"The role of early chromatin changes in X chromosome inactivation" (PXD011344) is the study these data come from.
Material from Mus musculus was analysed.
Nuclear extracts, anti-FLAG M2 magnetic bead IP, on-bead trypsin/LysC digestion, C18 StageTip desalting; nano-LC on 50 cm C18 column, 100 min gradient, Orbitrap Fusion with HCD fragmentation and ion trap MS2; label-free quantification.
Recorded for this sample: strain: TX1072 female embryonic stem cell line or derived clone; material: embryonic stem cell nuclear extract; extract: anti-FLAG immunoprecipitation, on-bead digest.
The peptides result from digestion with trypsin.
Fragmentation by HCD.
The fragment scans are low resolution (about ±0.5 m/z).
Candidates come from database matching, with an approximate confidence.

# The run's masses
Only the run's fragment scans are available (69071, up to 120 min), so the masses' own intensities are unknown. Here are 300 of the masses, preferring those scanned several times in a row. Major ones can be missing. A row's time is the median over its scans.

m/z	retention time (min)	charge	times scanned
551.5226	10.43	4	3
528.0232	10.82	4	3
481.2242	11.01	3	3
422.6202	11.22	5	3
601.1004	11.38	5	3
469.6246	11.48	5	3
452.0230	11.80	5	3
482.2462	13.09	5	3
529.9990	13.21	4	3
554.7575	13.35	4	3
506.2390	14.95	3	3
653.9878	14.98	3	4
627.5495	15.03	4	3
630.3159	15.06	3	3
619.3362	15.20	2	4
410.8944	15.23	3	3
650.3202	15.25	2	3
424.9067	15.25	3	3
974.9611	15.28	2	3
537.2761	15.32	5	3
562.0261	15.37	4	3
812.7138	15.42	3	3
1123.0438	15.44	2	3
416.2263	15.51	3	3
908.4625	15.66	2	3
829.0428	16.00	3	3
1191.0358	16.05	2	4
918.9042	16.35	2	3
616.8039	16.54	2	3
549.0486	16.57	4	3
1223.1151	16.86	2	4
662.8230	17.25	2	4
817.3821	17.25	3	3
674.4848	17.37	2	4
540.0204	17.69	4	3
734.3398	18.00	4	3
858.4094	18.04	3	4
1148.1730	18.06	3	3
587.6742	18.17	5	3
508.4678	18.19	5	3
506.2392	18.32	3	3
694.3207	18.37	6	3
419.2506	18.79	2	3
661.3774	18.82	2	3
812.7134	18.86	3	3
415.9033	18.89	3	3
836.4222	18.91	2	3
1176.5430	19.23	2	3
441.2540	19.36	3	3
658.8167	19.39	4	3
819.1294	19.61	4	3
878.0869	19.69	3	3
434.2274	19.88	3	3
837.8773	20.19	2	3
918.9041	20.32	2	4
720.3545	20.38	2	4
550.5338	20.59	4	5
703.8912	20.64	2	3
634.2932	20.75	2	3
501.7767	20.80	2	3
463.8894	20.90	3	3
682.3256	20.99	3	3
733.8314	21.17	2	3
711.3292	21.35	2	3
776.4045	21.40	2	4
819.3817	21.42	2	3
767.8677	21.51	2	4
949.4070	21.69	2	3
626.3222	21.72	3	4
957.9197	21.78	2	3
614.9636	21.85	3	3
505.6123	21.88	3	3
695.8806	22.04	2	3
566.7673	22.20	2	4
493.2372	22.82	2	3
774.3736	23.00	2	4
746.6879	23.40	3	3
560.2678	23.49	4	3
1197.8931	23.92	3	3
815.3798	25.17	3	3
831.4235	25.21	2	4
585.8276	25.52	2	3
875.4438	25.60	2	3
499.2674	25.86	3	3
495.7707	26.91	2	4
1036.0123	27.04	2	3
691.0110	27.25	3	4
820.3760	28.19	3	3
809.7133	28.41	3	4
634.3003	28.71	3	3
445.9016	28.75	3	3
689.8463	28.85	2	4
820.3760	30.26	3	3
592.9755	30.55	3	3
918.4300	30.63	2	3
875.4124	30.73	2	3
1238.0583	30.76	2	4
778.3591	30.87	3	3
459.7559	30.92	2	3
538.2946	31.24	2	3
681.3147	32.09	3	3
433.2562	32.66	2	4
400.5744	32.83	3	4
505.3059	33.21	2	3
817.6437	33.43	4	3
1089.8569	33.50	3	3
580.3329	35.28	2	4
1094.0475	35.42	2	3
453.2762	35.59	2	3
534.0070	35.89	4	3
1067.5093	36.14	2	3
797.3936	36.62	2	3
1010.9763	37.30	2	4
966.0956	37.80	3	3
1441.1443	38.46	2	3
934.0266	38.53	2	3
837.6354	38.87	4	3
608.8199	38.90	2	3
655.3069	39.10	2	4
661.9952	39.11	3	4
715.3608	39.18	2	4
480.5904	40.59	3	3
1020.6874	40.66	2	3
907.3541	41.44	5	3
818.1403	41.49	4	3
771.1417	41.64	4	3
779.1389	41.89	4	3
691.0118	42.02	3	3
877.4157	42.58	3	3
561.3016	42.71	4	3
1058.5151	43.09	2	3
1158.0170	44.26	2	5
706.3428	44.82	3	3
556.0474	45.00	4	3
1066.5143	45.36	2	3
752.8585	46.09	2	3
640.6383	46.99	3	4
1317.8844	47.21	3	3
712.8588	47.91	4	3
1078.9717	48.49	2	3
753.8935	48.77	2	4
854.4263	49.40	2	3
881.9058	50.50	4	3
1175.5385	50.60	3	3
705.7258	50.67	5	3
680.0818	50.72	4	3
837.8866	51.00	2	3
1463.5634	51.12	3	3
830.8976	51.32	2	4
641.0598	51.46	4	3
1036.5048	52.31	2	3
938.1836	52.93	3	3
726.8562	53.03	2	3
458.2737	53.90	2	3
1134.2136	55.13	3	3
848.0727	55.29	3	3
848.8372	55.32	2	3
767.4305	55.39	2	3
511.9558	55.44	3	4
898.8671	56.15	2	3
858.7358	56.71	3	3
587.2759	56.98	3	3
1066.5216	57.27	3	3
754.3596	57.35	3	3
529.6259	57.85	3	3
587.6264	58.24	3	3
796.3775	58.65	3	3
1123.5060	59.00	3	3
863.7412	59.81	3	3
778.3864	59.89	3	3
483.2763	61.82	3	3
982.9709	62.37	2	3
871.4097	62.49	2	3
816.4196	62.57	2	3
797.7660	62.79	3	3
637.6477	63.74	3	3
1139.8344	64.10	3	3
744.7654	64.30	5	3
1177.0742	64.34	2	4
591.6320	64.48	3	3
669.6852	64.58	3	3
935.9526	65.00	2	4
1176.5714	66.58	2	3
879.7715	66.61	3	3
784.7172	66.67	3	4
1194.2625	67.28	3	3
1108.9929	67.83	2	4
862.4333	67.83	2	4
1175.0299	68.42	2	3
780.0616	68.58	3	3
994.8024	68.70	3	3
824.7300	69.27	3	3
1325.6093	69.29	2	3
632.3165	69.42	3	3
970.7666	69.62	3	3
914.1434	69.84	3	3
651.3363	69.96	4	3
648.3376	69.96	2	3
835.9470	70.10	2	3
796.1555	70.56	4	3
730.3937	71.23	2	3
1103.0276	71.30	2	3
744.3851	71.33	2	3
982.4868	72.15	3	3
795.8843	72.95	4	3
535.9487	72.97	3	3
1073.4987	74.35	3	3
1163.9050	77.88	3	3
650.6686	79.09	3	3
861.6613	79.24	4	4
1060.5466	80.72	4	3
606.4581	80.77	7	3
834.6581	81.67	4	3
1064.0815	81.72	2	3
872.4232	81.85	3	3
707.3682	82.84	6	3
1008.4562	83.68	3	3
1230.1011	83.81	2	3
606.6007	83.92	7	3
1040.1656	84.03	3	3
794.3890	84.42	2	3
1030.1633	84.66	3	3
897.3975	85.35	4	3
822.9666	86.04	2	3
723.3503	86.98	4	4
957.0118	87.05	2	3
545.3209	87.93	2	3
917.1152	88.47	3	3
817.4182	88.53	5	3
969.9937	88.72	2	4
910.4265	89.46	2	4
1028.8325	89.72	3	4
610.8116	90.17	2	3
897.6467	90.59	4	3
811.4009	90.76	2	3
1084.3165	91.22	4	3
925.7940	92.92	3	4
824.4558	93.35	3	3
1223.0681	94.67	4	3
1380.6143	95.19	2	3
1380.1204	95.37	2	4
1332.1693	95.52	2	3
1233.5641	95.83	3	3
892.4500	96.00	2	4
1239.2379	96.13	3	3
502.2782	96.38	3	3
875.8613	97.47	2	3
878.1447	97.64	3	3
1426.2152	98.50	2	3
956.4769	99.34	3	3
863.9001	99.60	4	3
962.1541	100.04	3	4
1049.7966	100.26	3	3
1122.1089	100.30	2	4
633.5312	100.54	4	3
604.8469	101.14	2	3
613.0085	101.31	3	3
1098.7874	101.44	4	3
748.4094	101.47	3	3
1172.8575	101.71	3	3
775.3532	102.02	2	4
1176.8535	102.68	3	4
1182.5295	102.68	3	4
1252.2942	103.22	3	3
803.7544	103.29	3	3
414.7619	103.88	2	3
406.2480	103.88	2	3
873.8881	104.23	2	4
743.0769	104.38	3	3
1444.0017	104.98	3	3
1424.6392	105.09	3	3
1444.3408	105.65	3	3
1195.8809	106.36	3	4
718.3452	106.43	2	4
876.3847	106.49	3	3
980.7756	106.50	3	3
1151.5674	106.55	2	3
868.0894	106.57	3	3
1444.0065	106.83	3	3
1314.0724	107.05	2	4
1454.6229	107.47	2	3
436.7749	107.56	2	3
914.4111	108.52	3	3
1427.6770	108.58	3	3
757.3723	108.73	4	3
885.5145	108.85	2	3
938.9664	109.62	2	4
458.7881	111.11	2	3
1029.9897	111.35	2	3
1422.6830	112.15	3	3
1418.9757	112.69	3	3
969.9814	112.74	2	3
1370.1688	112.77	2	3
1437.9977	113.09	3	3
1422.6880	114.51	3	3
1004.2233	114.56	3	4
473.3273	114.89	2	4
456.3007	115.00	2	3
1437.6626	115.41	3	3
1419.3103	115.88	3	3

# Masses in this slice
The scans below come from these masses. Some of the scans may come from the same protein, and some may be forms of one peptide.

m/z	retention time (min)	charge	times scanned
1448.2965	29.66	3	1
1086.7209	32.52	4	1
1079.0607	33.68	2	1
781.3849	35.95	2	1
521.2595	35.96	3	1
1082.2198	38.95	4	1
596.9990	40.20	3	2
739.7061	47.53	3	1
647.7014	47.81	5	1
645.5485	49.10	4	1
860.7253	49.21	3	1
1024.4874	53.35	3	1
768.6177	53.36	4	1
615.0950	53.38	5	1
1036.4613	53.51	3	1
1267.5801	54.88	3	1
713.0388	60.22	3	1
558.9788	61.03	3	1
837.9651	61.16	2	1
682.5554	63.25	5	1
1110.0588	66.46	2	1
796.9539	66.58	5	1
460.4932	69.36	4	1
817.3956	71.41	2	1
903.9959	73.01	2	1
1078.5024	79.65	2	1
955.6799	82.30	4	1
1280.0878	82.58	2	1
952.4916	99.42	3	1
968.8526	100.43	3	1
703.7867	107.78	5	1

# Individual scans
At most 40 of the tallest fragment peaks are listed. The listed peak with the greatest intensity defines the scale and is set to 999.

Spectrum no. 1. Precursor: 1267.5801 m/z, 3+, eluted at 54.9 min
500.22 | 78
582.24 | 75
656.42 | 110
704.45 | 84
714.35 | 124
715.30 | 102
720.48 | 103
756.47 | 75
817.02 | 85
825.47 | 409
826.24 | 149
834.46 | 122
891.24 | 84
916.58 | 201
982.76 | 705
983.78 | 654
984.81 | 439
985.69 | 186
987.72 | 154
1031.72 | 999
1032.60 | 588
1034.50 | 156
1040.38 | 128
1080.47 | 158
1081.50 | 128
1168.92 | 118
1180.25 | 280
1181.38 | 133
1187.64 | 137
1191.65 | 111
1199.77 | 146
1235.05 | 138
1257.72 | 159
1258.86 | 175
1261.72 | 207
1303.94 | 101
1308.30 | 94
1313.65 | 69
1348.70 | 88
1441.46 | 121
Peptide: RGDVLDYSSSGVSTNEASPLDPITEEDEKSDQSGSK as its M+1 isotope [0.55]; or none of these [0.45]
Interpreted peaks: y13++ (720.48), y15++ (825.47), y19++ (1031.72), b6 (656.42), b16++ (834.46), y10 or b10 (1080.47)

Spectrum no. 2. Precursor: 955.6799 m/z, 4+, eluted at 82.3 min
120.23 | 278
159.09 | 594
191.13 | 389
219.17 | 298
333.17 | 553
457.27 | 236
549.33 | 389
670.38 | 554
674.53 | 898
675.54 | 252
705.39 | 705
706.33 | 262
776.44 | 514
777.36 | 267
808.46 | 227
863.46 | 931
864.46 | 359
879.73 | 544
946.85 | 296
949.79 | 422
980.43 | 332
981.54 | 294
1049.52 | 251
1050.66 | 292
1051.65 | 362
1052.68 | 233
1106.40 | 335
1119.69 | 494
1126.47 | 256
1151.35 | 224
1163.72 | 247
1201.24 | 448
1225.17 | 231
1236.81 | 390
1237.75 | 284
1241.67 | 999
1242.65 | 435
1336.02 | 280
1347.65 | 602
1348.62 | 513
Peptide: FANMEEFINEDKQEMEKNLMPGSGWSAGVSEEGK as its M+1 isotope [0.60]; or FAN(deam)MEEFINEDKQEMEKNLMPGSGWSAGVSEEGK [0.15]; or FANMEEFIN(deam)EDKQEMEKNLMPGSGWSAGVSEEGK [0.05]; or none of these [0.20]
Deamidation and a 13C precursor both add about 1 Da.
Interpreted peaks (top candidate): y5 (549.33), y7 (705.39), y8 (776.44), y9 (863.46), y10 (1049.52), y14 (1347.65), y14++ (674.53), y26+++ (946.85), y32+++ (1201.24), b2 (219.17), b20++ (1236.81), b33+++ (1225.17), a2 (191.13), y3 or b3 (333.17), imm. F (120.23), imm. W (159.09), y7 isotope (706.33), y8 isotope (777.36), y9 isotope (864.46), y14 isotope (1348.62)

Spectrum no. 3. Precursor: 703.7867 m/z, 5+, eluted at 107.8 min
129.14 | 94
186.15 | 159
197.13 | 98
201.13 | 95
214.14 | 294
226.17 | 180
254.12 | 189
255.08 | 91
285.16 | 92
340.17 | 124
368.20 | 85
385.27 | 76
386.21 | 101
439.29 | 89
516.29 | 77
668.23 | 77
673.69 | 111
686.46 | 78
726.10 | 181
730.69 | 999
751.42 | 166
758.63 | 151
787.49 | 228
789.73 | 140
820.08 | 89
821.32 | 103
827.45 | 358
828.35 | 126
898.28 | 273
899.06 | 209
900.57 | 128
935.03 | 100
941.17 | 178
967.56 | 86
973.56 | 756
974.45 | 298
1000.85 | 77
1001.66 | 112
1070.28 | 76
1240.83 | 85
Peptide: VNASLLPQNVLDLHGLHVDEAIEHLTAVLQQK [0.90]
Interpreted peaks: y4 (516.29), y6 (686.46), y7 (787.49), y8 (900.57), y20+++ (751.42), y21+++ (789.73), y22+++ (827.45), y24+++ (898.28), y25+++ (941.17), y26+++ (973.56), b2 (214.14), b3 (285.16), y1-H2O (129.14), y3-H2O (385.27), y3-NH3 (386.21), b2-NH3 (197.13), a2 (186.15)

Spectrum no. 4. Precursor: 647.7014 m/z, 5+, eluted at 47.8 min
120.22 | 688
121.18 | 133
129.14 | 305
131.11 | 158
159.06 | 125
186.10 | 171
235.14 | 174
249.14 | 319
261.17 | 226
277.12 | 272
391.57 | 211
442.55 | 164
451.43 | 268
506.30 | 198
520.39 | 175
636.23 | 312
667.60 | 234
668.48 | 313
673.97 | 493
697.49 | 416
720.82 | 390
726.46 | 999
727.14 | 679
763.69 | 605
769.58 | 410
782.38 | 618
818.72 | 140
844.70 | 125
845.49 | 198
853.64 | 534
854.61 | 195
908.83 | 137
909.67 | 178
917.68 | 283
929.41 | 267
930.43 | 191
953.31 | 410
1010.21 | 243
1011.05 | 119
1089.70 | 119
Peptide: FEKDFDFESANAQFNKEEIDREFHNK [0.99]
Interpreted peaks: y2 (261.17), y2++ (131.11), y13++ (853.64), y14++ (917.68), y15++ (953.31), y16++ (1010.21), y16+++ (673.97), y17+++ (697.49), y19+++ (769.58), y20+++ (818.72), b2 (277.12), b4 (520.39), b6 (782.38), b6++ (391.57), b7 (929.41), y1-H2O (129.14), a2 (249.14), y18+++ or b18+++ (726.46), imm. F (120.22), b7 isotope (930.43)

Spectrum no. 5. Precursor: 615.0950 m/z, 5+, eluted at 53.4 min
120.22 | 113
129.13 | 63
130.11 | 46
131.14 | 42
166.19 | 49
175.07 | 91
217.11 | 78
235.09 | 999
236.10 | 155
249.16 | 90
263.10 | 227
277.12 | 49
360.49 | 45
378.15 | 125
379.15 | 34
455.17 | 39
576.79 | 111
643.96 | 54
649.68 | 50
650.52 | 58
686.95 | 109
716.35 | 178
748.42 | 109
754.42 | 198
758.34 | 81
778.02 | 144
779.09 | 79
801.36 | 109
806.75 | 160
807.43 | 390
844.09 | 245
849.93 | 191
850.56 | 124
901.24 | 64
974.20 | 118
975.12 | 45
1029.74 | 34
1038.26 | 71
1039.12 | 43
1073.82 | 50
Peptide: DFDFESANAQFNKEEIDREFHNKLK [0.99]
Interpreted peaks: y10++ (650.52), y15++ (974.20), y16++ (1038.26), y17++ (1073.82), y17+++ (716.35), y18+++ (754.42), y19+++ (778.02), y20+++ (806.75), y21+++ (849.93), b2 (263.10), b3 (378.15), y1-H2O (129.13), a2 (235.09), imm. F (120.22), b3 isotope (379.15)

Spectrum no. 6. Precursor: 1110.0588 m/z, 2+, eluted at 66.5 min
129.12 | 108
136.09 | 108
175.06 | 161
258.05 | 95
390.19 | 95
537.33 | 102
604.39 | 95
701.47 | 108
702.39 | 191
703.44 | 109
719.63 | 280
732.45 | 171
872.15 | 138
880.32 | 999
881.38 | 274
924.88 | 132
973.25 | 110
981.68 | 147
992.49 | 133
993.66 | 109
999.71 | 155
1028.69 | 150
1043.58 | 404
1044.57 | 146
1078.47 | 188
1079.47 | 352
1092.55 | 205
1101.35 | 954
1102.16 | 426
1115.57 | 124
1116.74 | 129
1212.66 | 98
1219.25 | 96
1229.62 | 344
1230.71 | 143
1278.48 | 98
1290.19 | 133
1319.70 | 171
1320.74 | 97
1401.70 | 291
Peptide: QELSNFVGDWPVDKTISQR [0.99]
Interpreted peaks: y1 (175.06), y3 (390.19), y5 (604.39), y6 (732.45), y9 (1043.58), y10 (1229.62), y12 (1401.70), y12++ (701.47), y16++ (924.88), y17++ (981.68), b2 (258.05), y10-NH3 (1212.66), b6-NH3 (702.39), precursor-H2O++ (1101.35), b6-NH3 isotope (703.44), y9 isotope (1044.57), y10 isotope (1230.71)

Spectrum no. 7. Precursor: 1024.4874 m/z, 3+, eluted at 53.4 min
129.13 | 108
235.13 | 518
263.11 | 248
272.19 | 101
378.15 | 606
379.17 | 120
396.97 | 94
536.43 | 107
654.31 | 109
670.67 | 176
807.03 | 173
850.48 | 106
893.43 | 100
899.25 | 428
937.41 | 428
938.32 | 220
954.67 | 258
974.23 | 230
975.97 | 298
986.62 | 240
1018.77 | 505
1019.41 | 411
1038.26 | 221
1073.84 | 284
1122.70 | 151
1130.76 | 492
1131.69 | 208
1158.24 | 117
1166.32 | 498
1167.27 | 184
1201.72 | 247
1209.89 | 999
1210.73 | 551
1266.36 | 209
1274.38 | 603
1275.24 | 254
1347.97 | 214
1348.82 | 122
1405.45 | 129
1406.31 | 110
The same neutral mass as scan 5, in a different charge state and at about the same time. The peaks in common include that scan's b2, b3, y15++, y16++, y17++ and y20+++.
Peptide: DFDFESANAQFNKEEIDREFHNKLK [0.90]
Interpreted peaks: y8++ (536.43), y15++ (974.23), y16++ (1038.26), y17++ (1073.84), y18++ (1130.76), y19++ (1166.32), y20++ (1209.89), y20+++ (807.03), y21++ (1274.38), y22++ (1347.97), y22+++ (899.25), y23++ (1405.45), y23+++ (937.41), b2 (263.11), b3 (378.15), b5 (654.31), b24+++ (975.97), y1-H2O (129.13), a2 (235.13), precursor-H2O+++ (1018.77), b3 isotope (379.17)

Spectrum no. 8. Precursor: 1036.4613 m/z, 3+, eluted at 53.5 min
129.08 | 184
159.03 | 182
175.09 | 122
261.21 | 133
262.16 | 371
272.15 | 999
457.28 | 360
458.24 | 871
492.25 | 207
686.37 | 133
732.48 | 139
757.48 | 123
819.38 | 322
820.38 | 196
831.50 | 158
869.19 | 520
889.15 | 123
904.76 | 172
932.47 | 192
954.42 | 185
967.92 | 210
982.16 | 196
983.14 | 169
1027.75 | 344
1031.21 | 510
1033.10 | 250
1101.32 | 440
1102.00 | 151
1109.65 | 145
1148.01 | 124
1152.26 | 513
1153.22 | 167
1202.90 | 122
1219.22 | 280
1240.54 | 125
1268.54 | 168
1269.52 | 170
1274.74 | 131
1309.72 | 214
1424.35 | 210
Peptide: KPINYSQFEDSGN(deam)DSDDDFISSSTPVNK [0.45]; or KPINYSQFEDSGNDSDDDFISSSTPVNK as its M+1 isotope [0.35]; or KPIN(deam)YSQFEDSGNDSDDDFISSSTPVNK [0.05]
Deamidation and a 13C precursor both add about 1 Da.
Interpreted peaks (top candidate): y2 (261.21), y4 (457.28), y7 (732.48), y8 (819.38), y9 (932.47), y22++ (1202.90), b7 (831.50), b26++ (1424.35), y1-H2O (129.08), b6-NH3 (686.37), y12 or b11 (1309.72), y8 isotope (820.38)

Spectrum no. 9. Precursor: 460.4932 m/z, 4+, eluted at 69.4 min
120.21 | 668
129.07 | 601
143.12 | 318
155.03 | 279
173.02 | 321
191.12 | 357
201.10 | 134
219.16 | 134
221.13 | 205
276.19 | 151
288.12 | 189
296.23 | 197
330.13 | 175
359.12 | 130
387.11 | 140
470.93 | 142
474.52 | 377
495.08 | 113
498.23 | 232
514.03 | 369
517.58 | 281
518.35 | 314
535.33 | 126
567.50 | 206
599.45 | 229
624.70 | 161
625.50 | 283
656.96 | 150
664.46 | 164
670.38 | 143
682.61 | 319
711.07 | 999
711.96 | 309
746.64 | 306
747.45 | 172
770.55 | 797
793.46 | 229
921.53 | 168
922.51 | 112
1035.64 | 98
Peptide: EAFAGDDVIKEFLKEK [0.99]
Interpreted peaks: y2 (276.19), y5 (664.46), y6 (793.46), y7 (921.53), y9++ (567.50), y10++ (624.70), y11++ (682.61), y12++ (711.07), y12+++ (474.52), y13++ (746.64), y13+++ (498.23), b2 (201.10), b6++ (296.23), y1-H2O (129.07), b3-H2O (330.13), a2 (173.02), y4 or y8++ (517.58), imm. F (120.21), y7 isotope (922.51)

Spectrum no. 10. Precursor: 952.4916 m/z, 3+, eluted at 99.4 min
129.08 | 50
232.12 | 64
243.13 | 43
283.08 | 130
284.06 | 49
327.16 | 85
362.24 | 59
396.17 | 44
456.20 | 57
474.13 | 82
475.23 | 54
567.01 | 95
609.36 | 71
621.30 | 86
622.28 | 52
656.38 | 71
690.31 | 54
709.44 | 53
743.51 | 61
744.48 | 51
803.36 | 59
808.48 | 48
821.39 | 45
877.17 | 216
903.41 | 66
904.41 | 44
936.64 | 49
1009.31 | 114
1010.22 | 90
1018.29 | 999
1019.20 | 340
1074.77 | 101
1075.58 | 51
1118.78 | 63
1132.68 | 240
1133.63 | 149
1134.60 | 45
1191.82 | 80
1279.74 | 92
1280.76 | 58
Peptide: SGSLEFSIPGQPNDFFPVQVSFISKK [0.99]
Interpreted peaks: y3 (362.24), y6 (709.44), y7 (808.48), y8 (936.64), y10 (1132.68), y10++ (567.01), y11 (1279.74), y15++ (877.17), y18++ (1018.29), y19++ (1074.77), y21++ (1191.82), b3 (232.12), b5 (474.13), b6 (621.30), b8 (821.39), y1-H2O (129.08), y18-H2O++ (1009.31), b4-H2O (327.16), b5-H2O (456.20), b7-H2O (690.31), b8-H2O (803.36), y10 isotope (1133.63), y11 isotope (1280.76)

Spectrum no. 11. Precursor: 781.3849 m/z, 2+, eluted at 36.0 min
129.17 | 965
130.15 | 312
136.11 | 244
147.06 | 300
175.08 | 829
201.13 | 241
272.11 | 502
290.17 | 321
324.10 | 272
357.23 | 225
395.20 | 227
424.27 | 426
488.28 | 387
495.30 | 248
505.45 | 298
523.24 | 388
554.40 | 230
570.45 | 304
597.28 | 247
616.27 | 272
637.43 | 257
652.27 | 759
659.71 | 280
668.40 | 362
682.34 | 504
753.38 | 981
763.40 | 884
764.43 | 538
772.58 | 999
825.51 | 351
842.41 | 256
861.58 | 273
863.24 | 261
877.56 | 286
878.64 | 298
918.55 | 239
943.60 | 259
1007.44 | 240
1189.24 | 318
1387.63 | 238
Peptide: LSREQVEGLMEDR [0.90]
Interpreted peaks: y1 (175.08), y2 (290.17), b2 (201.13), b3 (357.23), b7 (842.41), b12 (1387.63), b5-NH3 (597.28), precursor-H2O++ (772.58)

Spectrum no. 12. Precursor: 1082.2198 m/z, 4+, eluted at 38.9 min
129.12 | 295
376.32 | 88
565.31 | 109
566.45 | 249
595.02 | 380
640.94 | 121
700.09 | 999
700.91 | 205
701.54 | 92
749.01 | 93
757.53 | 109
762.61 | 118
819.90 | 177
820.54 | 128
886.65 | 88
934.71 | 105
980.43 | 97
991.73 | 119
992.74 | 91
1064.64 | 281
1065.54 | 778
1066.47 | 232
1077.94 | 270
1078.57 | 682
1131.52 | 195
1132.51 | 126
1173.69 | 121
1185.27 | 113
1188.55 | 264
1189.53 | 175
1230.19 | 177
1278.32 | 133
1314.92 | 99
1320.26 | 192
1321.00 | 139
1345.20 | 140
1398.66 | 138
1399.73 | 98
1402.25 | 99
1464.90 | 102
Peptide: (pyro)-QEKPVNGEDKGDSGVDTQNSEGNADEEDPLGPNCYYDKTK [0.90]
Interpreted peaks: y3 (376.32), y9 (1131.52), y9++ (566.45), y10 (1188.55), y10++ (595.02), y12 (1398.66), y12++ (700.09), y13++ (757.53), y15++ (886.65), y22++ (1230.19), y25++ (1402.25), y37+++ (1320.26), b5 (565.31), b9 (980.43), b12++ (640.94), b15++ (762.61), b16++ (819.90), b18++ (934.71), b19++ (991.73), b23++ (1185.27), b25++ (1278.32), b28++ (1464.90), y1-H2O (129.12), precursor-H2O++++ (1077.94), y9 isotope (1132.51), y10 isotope (1189.53), y12 isotope (1399.73)

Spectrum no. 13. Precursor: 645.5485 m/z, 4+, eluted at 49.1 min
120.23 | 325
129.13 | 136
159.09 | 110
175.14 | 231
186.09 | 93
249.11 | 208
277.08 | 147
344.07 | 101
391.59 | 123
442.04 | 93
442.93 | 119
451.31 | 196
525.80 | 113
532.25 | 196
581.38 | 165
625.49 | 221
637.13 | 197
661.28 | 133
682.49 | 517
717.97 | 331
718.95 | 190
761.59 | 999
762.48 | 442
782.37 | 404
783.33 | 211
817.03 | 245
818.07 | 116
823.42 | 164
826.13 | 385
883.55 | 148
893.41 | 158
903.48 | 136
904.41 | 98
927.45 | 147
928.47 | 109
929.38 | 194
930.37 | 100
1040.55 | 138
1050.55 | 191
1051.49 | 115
Compared with scan 4, the neutral mass is about 655.31 Da lighter. Shared peaks include that scan's b2, b6, b6++ and b7. Moved by the same mass, divided by the ion's charge: that scan's y13++ to 525.80 (y8++ here), y15++ to 625.49 (y10++ here), y16++ to 682.49 (y11++ here).
Peptide: FEKDFDFESANAQFNKEEIDR [0.99]
Interpreted peaks: y1 (175.14), y4 (532.25), y5 (661.28), y7 (903.48), y8 (1050.55), y8++ (525.80), y10++ (625.49), y11++ (682.49), y12++ (717.97), y13++ (761.59), y14++ (826.13), b2 (277.08), b6 (782.37), b6++ (391.59), b7 (929.38), y14-H2O++ (817.03), a2 (249.11), imm. F (120.23), b6 isotope (783.33), y7 isotope (904.41), b7 isotope (930.37), y8 isotope (1051.49)

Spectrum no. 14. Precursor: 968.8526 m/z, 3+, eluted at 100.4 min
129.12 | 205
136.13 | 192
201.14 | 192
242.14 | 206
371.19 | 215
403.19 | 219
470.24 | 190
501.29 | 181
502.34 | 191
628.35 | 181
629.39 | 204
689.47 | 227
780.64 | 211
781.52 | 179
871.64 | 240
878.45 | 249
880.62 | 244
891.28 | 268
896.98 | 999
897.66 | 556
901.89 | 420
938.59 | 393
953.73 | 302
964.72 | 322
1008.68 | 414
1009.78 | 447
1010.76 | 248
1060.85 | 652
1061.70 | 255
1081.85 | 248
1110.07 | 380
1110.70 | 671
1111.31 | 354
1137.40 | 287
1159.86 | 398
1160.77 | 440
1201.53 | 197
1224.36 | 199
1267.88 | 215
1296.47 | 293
Peptide: AGSPGSEVVTLQQFLEESNKLTSIQLK as its M+1 isotope [0.90]
Interpreted peaks: y4 (501.29), y6 (689.47), y16++ (953.73), y17++ (1009.78), y18++ (1060.85), y19++ (1110.07), y20++ (1159.86), y21++ (1224.36), y22++ (1267.88), y23++ (1296.47), y24+++ (896.98), y2-H2O (242.14), y3-NH3 (371.19), y15-H2O++ (880.62), b2 or y1-H2O (129.12)

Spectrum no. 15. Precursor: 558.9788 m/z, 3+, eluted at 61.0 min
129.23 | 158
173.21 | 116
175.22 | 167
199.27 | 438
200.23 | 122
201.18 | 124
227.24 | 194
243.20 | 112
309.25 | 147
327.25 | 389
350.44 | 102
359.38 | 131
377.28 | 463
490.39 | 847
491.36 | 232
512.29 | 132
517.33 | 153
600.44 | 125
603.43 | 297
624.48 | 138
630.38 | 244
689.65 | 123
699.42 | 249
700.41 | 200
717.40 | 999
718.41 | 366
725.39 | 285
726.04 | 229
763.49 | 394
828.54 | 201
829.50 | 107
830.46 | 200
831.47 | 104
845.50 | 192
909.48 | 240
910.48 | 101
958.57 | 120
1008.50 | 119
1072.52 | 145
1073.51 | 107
Peptide: KEQMISLQNLLTTR [0.99]
Interpreted peaks: y1 (175.22), y3 (377.28), y4 (490.39), y5 (603.43), y7 (845.50), b4 (517.33), b5 (630.38), b7 (830.46), b9 (1072.52), y7-NH3 (828.54), b6++ or y6++ (359.38), b6-H2O or y6-H2O (699.42), b6 or y6 (717.40), y8 or b8 (958.57), y4 isotope (491.36), y7-NH3 isotope (829.50), b7 isotope (831.47), b9 isotope (1073.51)

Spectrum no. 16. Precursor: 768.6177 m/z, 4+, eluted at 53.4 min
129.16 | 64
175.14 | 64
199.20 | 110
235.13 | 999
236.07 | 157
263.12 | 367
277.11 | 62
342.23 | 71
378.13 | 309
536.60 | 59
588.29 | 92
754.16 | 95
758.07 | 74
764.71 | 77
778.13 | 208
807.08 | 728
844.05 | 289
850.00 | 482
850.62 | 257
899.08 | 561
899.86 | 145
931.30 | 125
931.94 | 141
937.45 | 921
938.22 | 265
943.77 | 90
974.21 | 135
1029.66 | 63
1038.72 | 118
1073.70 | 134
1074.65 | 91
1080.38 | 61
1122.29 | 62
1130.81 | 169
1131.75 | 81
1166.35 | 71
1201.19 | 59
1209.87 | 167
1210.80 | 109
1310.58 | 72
The same neutral mass as scan 7, in a different charge state and at about the same time. Recurring here: scan 7's y15++, y17++, y18++, y19++, y20++, y20+++, y22+++ and y23+++.
Peptide: DFDFESANAQFNKEEIDREFHNKLK [0.99]
Interpreted peaks: y8++ (536.60), y15++ (974.21), y17++ (1073.70), y18++ (1130.81), y18+++ (754.16), y19++ (1166.35), y19+++ (778.13), y20++ (1209.87), y20+++ (807.08), y21+++ (850.00), y22+++ (899.08), y23+++ (937.45), b2 (263.12), b3 (378.13), b13++ (758.07), b16++ (943.77), y1-H2O (129.16), y23-H2O+++ (931.30), a2 (235.13)

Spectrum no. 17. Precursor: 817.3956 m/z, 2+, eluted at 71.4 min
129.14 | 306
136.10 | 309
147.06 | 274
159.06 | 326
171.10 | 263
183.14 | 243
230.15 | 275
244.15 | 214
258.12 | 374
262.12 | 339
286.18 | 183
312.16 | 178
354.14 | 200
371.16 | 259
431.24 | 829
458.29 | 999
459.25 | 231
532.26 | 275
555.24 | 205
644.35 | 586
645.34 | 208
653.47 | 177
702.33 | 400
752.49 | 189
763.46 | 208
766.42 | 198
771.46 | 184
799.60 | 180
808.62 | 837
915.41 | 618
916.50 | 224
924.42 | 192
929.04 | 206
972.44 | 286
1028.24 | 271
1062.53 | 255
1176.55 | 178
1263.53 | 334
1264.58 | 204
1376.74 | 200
Against scan 6, this peptide measures about 585.33 Da lighter. Shared peaks include scan 6's b2. Moved by the same mass: scan 6's y6 to 147.06 (y1 here), y10 to 644.35 (y5 here).
Peptide: QELSNFVGDWPVDK [0.99]
Interpreted peaks: y1 (147.06), y2 (262.12), y5 (644.35), y8 (915.41), y9 (1062.53), y9++ (532.26), y11 (1263.53), y12 (1376.74), b2 (258.12), b3 (371.16), y1-H2O (129.14), y2-H2O (244.15), b3-NH3 (354.14), b5-NH3 (555.24), b6-NH3 (702.33), b9-H2O (972.44), a2 (230.15), y4 or b4 (458.29), y10 or b10 (1176.55), precursor-H2O++ (808.62), imm. W (159.06), y5 isotope (645.34), y8 isotope (916.50), y11 isotope (1264.58)

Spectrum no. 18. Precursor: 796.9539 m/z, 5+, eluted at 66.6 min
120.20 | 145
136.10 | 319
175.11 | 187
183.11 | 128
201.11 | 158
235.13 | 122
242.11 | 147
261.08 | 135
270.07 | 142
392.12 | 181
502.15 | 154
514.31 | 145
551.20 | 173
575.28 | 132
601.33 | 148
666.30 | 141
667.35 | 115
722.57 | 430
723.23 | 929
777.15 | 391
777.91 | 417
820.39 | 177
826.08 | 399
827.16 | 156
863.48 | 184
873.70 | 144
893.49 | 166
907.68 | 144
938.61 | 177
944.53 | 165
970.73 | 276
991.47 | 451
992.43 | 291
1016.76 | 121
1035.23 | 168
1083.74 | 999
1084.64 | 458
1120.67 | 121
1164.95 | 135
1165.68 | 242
Peptide: EAEDSPGDPSFQDFEYPEYDDYRAEAFLHQQKR as its M+1 isotope [0.90]
Interpreted peaks: y1 (175.11), y15++ (970.73), y16++ (1035.23), y17++ (1083.74), y18++ (1164.95), y18+++ (777.15), y19+++ (820.39), b2 (201.11), y7-H2O (938.61), b2-H2O (183.11), a6 (601.33), y8++ or b5-H2O (514.31), y21+++ or b16++ (907.68), imm. F (120.20), imm. Y (136.10)

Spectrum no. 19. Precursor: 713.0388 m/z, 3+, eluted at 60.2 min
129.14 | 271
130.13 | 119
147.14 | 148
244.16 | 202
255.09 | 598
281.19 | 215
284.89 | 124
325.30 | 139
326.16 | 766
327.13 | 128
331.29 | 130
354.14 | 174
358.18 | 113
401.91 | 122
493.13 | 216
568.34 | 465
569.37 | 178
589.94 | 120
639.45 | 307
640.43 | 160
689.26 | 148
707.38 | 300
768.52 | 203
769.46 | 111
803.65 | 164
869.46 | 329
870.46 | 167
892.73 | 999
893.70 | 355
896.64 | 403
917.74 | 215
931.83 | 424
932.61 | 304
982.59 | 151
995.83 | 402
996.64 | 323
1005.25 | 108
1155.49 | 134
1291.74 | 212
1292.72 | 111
Peptide: unknown

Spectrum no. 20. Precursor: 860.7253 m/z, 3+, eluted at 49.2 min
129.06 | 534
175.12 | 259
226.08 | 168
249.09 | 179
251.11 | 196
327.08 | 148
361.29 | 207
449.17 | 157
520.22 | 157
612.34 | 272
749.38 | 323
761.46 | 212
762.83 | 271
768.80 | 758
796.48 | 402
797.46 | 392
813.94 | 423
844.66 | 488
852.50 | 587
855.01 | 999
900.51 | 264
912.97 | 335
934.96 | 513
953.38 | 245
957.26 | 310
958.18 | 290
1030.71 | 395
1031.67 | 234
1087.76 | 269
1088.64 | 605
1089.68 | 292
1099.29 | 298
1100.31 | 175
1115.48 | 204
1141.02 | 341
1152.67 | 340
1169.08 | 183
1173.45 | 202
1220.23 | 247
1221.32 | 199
Peptide: FEKDFDFESANAQ(deam)FNKEEIDR [0.15]; or FEKDFDFESAN(deam)AQFNKEEIDR [0.15]; or FEKDFDFESANAQFN(deam)KEEIDR [0.15]; or FEKDFDFESANAQFNKEEIDR as its M+1 isotope [0.05]; or none of these [0.50]
Interpreted peaks (top candidate): y1 (175.12), y16++ (957.26), y17++ (1030.71), y18++ (1088.64), y19++ (1152.67), y19+++ (768.80), b4 (520.22), a2 (249.09), precursor-H2O+++ (855.01)

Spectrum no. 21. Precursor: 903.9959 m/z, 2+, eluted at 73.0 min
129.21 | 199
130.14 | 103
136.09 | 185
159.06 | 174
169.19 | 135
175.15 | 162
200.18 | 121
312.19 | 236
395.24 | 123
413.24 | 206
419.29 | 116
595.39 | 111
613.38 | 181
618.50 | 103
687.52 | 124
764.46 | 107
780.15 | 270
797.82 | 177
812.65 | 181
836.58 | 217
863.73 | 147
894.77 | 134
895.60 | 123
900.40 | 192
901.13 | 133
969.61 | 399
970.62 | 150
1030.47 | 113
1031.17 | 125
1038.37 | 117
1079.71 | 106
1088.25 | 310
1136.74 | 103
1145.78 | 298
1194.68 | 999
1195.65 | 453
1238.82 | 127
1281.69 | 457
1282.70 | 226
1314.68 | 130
Peptide: PVDTLSPGAPATPALPFR [0.90]
Interpreted peaks: y1 (175.15), y3 (419.29), y9 (969.61), y12 (1194.68), y13 (1281.69), b3 (312.19), b4 (413.24), b6 (613.38), b4-H2O (395.24), b6-H2O (595.39), a2 (169.19), y9 isotope (970.62), y12 isotope (1195.65), y13 isotope (1282.70)

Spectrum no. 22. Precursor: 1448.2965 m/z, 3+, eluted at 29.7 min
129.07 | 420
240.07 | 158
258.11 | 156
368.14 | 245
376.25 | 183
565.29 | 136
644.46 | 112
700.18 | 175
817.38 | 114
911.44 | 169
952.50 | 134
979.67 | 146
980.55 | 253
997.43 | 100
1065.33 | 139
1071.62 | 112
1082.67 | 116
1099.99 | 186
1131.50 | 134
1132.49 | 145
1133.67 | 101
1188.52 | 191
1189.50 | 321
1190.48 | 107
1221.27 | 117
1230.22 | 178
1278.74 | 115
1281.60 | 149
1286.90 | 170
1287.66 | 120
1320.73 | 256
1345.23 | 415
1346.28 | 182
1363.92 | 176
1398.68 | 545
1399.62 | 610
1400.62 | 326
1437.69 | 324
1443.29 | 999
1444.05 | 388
Against scan 12, the neutral mass is about 17.02 Da heavier. Recurring here: scan 12's y3, y9, y10, y12, y12++ and y22++. Moved by the same mass, divided by the ion's charge: that scan's b9 to 997.43, b25++ to 1286.90.
Peptide: QEKPVNGEDKGDSGVDTQNSEGNADEEDPLGPNCYYDKTK [0.90]
Interpreted peaks: y3 (376.25), y6 (817.38), y9 (1131.50), y10 (1188.52), y12 (1398.68), y12++ (700.18), y17++ (979.67), y22++ (1230.22), b2 (258.11), b9 (997.43), b25++ (1286.90), b31+++ (1071.62), b39+++ (1399.62), y1-H2O (129.07), b2-H2O (240.07), b3-H2O (368.14), b5-NH3 (565.29), b9-NH3 (980.55)

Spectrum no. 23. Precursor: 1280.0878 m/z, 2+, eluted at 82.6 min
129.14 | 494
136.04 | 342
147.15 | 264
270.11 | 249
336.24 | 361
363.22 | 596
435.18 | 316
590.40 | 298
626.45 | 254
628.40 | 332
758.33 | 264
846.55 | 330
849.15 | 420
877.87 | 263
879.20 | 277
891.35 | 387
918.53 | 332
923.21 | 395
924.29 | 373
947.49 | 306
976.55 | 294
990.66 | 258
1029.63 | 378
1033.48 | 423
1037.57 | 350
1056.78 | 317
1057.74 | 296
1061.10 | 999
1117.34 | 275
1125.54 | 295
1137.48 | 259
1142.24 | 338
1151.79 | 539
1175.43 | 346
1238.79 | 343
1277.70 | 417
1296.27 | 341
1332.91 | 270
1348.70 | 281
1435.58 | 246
Peptide: STFVEESELTSADESENLNILCK as its M+1 isotope [0.30]; or none of these [0.70]
Interpreted peaks: y1 (147.15), y3 (363.22), y5 (590.40), y9 (1033.48), y11 (1277.70), y12 (1348.70), y13 (1435.58), b3 (336.24), b4 (435.18), y1-H2O (129.14), b8-H2O (891.35)

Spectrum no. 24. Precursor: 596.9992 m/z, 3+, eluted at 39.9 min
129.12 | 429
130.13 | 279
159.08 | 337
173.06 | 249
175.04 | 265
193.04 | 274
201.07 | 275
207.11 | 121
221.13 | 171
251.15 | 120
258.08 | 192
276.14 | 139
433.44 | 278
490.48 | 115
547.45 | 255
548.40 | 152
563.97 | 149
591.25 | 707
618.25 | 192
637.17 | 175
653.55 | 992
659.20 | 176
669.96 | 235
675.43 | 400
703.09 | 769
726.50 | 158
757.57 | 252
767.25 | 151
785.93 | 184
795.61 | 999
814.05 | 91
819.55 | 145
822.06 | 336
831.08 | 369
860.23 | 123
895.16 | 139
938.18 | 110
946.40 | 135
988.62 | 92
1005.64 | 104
Peptide: KKSPNELVDDLFKGAK [0.98]
Interpreted peaks: y11++ (618.25), y14++ (767.25), y15++ (831.08), b4++ (221.13), b10++ (563.97), b15++ (822.06), y2-NH3 (201.07), y3-NH3 (258.08), y1-H2O or b2++ (129.12), precursor-H2O+++ (591.25)

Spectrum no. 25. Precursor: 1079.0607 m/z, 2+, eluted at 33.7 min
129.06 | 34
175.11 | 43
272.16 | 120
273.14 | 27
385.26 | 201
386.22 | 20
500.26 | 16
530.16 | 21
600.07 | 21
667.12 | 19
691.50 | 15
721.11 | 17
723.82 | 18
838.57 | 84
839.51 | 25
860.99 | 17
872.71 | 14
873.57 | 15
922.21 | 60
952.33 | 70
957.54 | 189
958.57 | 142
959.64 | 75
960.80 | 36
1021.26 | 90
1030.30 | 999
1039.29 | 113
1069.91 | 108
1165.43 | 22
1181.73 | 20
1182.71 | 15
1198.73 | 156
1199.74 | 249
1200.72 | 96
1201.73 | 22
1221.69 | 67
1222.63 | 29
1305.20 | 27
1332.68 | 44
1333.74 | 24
Peptide: SVKPQLAQGRSS(ph)PQLDPLR [0.75]; or SVKPQLAQGRS(ph)SPQLDPLR [0.10]; or none of these [0.15]
The site of the modification is ambiguous.
Interpreted peaks (top candidate): y1 (175.11), y3 (385.26), y4 (500.26), y7 (838.57), y16++ (922.21), b12-H3PO4 (1221.69), precursor-H3PO4++ (1030.30), precursor-H2O++ (1069.91), y3 isotope (386.22), y7 isotope (839.51), b12-H3PO4 isotope (1222.63)

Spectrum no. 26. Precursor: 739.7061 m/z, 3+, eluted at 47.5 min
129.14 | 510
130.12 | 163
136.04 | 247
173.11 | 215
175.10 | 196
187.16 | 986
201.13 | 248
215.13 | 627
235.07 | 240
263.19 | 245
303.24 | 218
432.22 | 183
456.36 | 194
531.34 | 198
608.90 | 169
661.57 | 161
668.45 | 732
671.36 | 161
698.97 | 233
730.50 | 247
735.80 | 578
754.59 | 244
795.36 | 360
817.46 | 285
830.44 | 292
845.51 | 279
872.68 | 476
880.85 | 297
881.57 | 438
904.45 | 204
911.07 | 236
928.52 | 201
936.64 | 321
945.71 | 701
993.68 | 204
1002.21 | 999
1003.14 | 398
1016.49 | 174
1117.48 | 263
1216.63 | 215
Peptide: TLLEQNMESKDLFHVEQR [0.99]
Interpreted peaks: y1 (175.10), y2 (303.24), y3 (432.22), y4 (531.34), y5 (668.45), y7 (928.52), y14++ (880.85), y15++ (945.71), y16++ (1002.21), b2 (215.13), b7 (830.44), y15-H2O++ (936.64), a2 (187.16), a6 (671.36)

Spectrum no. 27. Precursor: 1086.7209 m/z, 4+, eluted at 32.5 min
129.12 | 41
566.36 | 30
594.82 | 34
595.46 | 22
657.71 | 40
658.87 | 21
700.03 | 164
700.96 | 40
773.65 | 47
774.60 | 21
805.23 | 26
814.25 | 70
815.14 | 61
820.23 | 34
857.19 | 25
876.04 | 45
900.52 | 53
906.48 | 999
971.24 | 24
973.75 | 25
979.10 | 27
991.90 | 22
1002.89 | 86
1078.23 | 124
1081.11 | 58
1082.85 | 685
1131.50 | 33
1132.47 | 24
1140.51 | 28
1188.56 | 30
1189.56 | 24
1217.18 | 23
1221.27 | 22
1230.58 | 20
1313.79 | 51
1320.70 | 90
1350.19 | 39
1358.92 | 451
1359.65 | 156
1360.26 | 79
Peptide: QEKPVN(deam)GEDKGDSGVDTQNSEGNADEEDPLGPNCYYDKTK [0.20]; or QEKPVNGEDKGDSGVDTQNSEGN(deam)ADEEDPLGPNCYYDKTK [0.10]; or QEKPVNGEDKGDSGVDTQN(deam)SEGNADEEDPLGPNCYYDKTK [0.10]; or Q(deam)EKPVNGEDKGDSGVDTQNSEGNADEEDPLGPNCYYDKTK [0.05]; or none of these [0.55]
The site of the modification is ambiguous.
Interpreted peaks (top candidate): y9 (1131.50), y9++ (566.36), y10 (1188.56), y10++ (594.82), y12++ (700.03), y37+++ (1320.70), y1-H2O (129.12), y9 isotope (1132.47), y10 isotope (1189.56)

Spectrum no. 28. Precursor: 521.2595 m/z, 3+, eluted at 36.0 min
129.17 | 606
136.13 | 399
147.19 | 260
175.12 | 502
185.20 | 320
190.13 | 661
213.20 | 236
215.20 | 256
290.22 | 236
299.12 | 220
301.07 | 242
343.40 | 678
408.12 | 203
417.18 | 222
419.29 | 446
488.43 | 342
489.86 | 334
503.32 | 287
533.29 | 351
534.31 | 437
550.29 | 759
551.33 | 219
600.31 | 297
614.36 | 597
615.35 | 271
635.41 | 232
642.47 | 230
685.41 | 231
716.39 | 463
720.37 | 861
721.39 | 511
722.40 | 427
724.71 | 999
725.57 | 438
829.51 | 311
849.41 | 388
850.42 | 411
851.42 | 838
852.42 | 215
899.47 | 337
Peptide: LSREQVEGLMEDR [0.99]
Interpreted peaks: y1 (175.12), y2 (290.22), y3 (419.29), y4 (550.29), y6 (720.37), y7 (849.41), y12++ (724.71), b5 (614.36), b8 (899.47), b12-H2O++ or a6 (685.41), y4 isotope (551.33), b5 isotope (615.35), y6 isotope (721.39)

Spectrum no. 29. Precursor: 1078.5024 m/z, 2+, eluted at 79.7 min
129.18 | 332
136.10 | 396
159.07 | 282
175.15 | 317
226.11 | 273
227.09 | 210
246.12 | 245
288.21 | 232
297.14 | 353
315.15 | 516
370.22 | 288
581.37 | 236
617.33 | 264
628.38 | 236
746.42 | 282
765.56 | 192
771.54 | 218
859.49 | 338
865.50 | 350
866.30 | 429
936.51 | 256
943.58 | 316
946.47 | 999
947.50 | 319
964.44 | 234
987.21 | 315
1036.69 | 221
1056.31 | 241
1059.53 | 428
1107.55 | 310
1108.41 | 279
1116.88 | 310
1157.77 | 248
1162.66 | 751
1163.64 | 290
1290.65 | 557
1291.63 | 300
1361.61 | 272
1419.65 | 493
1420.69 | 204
Peptide: LSNMYQEQCISLEEELAR [0.99]
Interpreted peaks: y1 (175.15), y2 (246.12), y5 (617.33), y6 (746.42), y7 (859.49), y8 (946.47), y9 (1059.53), y10 (1162.66), y11 (1290.65), y12 (1419.65), b3 (315.15), b7 (866.30), y13-H2O++ (765.56), b3-H2O (297.14), a5 (581.37), imm. Y (136.10), y8 isotope (947.50), y10 isotope (1163.64), y11 isotope (1291.63), y12 isotope (1420.69)

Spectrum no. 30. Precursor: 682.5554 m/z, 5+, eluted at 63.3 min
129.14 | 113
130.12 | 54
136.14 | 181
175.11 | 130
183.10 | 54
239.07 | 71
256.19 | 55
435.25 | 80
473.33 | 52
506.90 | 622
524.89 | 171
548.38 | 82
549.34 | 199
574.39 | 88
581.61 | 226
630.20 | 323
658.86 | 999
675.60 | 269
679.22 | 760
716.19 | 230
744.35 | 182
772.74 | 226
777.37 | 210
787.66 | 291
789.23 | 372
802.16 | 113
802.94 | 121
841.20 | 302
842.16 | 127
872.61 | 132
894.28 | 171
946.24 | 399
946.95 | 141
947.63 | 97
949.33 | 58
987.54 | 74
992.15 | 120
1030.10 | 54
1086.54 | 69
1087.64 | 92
Peptide: VRSFGTEDRPTDRPIPPRDEVFEYIIFR as its M+1 isotope [0.40]; or none of these [0.60]
Interpreted peaks: y1 (175.11), y3 (435.25), y4 (548.38), y7 (987.54), y8 (1086.54), y13++ (841.20), y15++ (946.24), y19+++ (787.66), b2 (256.19), b7 (777.37), b9++ (524.89), b25+++ (992.15), b2-NH3 (239.07), b4-NH3 (473.33), b6-H2O (630.20), imm. Y (136.14)

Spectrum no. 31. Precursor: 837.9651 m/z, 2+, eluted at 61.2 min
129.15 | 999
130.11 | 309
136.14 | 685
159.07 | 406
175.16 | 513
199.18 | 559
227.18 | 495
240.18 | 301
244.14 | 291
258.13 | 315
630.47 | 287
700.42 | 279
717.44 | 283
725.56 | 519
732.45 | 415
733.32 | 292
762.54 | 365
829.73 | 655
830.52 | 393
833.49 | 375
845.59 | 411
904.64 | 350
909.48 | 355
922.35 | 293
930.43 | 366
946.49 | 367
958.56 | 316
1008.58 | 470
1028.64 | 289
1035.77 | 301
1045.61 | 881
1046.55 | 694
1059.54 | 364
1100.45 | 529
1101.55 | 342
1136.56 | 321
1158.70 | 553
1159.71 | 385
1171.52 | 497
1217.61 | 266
The same neutral mass as scan 15, in a different charge state and at about the same time. Shared peaks include that scan's b5, y1 and y7.
Peptide: KEQMISLQNLLTTR [0.99]
Interpreted peaks: y1 (175.16), y7 (845.59), y8 (958.56), y9 (1045.61), y10 (1158.70), b2 (258.13), b5 (630.47), y9-NH3 (1028.64), b2-H2O (240.18), y6 or b6 (717.44), y9 isotope (1046.55), y10 isotope (1159.71)

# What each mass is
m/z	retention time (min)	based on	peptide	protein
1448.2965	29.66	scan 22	QEKPVNGEDKGDSGVDTQNSEGNADEEDPLGPNCYYDKTK	Lsm14a
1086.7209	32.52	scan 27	QEKPVN(deam)GEDKGDSGVDTQNSEGNADEEDPLGPNCYYDKTK (only a guess)	Lsm14a, if the peptide is right
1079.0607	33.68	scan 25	SVKPQLAQGRSS(ph)PQLDPLR (site uncertain)	Lsm14a
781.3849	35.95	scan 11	LSREQVEGLMEDR	Ccdc77
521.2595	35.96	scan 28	LSREQVEGLMEDR	Ccdc77
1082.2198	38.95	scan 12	(pyro)-QEKPVNGEDKGDSGVDTQNSEGNADEEDPLGPNCYYDKTK	Lsm14a
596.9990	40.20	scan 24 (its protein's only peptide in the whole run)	KKSPNELVDDLFKGAK	Nsfl1c (rests on one peptide)
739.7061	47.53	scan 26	TLLEQNMESKDLFHVEQR	Ccdc88a
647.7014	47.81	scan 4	FEKDFDFESANAQFNKEEIDREFHNK	Lsm14a
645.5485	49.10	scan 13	FEKDFDFESANAQFNKEEIDR	Lsm14a
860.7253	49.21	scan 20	FEKDFDFESANAQ(deam)FNKEEIDR (only a guess)	Lsm14a, if the peptide is right
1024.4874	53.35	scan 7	DFDFESANAQFNKEEIDREFHNKLK	Lsm14a
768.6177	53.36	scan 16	DFDFESANAQFNKEEIDREFHNKLK	Lsm14a
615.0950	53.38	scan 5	DFDFESANAQFNKEEIDREFHNKLK	Lsm14a
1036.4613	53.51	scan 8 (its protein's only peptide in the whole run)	KPINYSQFEDSGN(deam)DSDDDFISSSTPVNK (uncertain)	Rad51ap1 (rests on one peptide)
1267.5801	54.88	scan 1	RGDVLDYSSSGVSTNEASPLDPITEEDEKSDQSGSK as its M+1 isotope (uncertain)	Kidins220, if the peptide is right
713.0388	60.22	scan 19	not assigned	-
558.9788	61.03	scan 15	KEQMISLQNLLTTR	Utp14a
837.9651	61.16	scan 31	KEQMISLQNLLTTR	Utp14a
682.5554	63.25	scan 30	VRSFGTEDRPTDRPIPPRDEVFEYIIFR as its M+1 isotope (only a guess)	Lsm14a, if the peptide is right
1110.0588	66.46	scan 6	QELSNFVGDWPVDKTISQR	N4bp2
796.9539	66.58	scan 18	EAEDSPGDPSFQDFEYPEYDDYRAEAFLHQQKR as its M+1 isotope	N4bp2
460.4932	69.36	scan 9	EAFAGDDVIKEFLKEK	Utp14a
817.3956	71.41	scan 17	QELSNFVGDWPVDK	N4bp2
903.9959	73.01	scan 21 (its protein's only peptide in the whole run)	PVDTLSPGAPATPALPFR	Fam110a (rests on one peptide)
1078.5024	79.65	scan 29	LSNMYQEQCISLEEELAR	Ccdc77
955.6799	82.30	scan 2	FANMEEFINEDKQEMEKNLMPGSGWSAGVSEEGK as its M+1 isotope (uncertain)	N4bp2
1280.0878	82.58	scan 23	STFVEESELTSADESENLNILCK as its M+1 isotope (only a guess)	N4bp2, if the peptide is right
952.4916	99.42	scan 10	SGSLEFSIPGQPNDFFPVQVSFISKK	Arcn1
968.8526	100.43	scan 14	AGSPGSEVVTLQQFLEESNKLTSIQLK as its M+1 isotope	Ccdc88a
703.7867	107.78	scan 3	VNASLLPQNVLDLHGLHVDEAIEHLTAVLQQK	N4bp2

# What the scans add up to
- Scans 2, 3, 6, 17 and 18: 5 peptides of NEDD4-binding protein 2-like 2 (N4bp2, F8VQG7). These scans cover residues 701-719, 1236-1269, 1509-1541 and 1589-1620 of its 1678 residues. Scan 23 may belong here too.
- Scans 4, 5, 7, 12, 13, 16, 22 and 25: 5 peptides of Protein LSM14 homolog A (Lsm14a, Q8K2F8). These scans cover residues 172-190, 291-318 and 327-366 of its 462 residues. Scans 20, 27 and 30 may belong here too.
- Scans 9, 15 and 31: 2 peptides of U3 small nucleolar RNA-associated protein 14 homolog A (Utp14a, Q640M1). These scans cover residues 551-564 and 594-609 of its 767 residues.
- Scans 11, 28 and 29: 2 peptides of Coiled-coil domain-containing protein 77 (Ccdc77, Q9CZH8). These scans cover residues 238-250 and 359-376 of its 489 residues.
- Scans 14 and 26: 2 peptides of Girdin (Ccdc88a, Q5SNZ0). These scans cover residues 1340-1357 and 1675-1701 of its 1873 residues.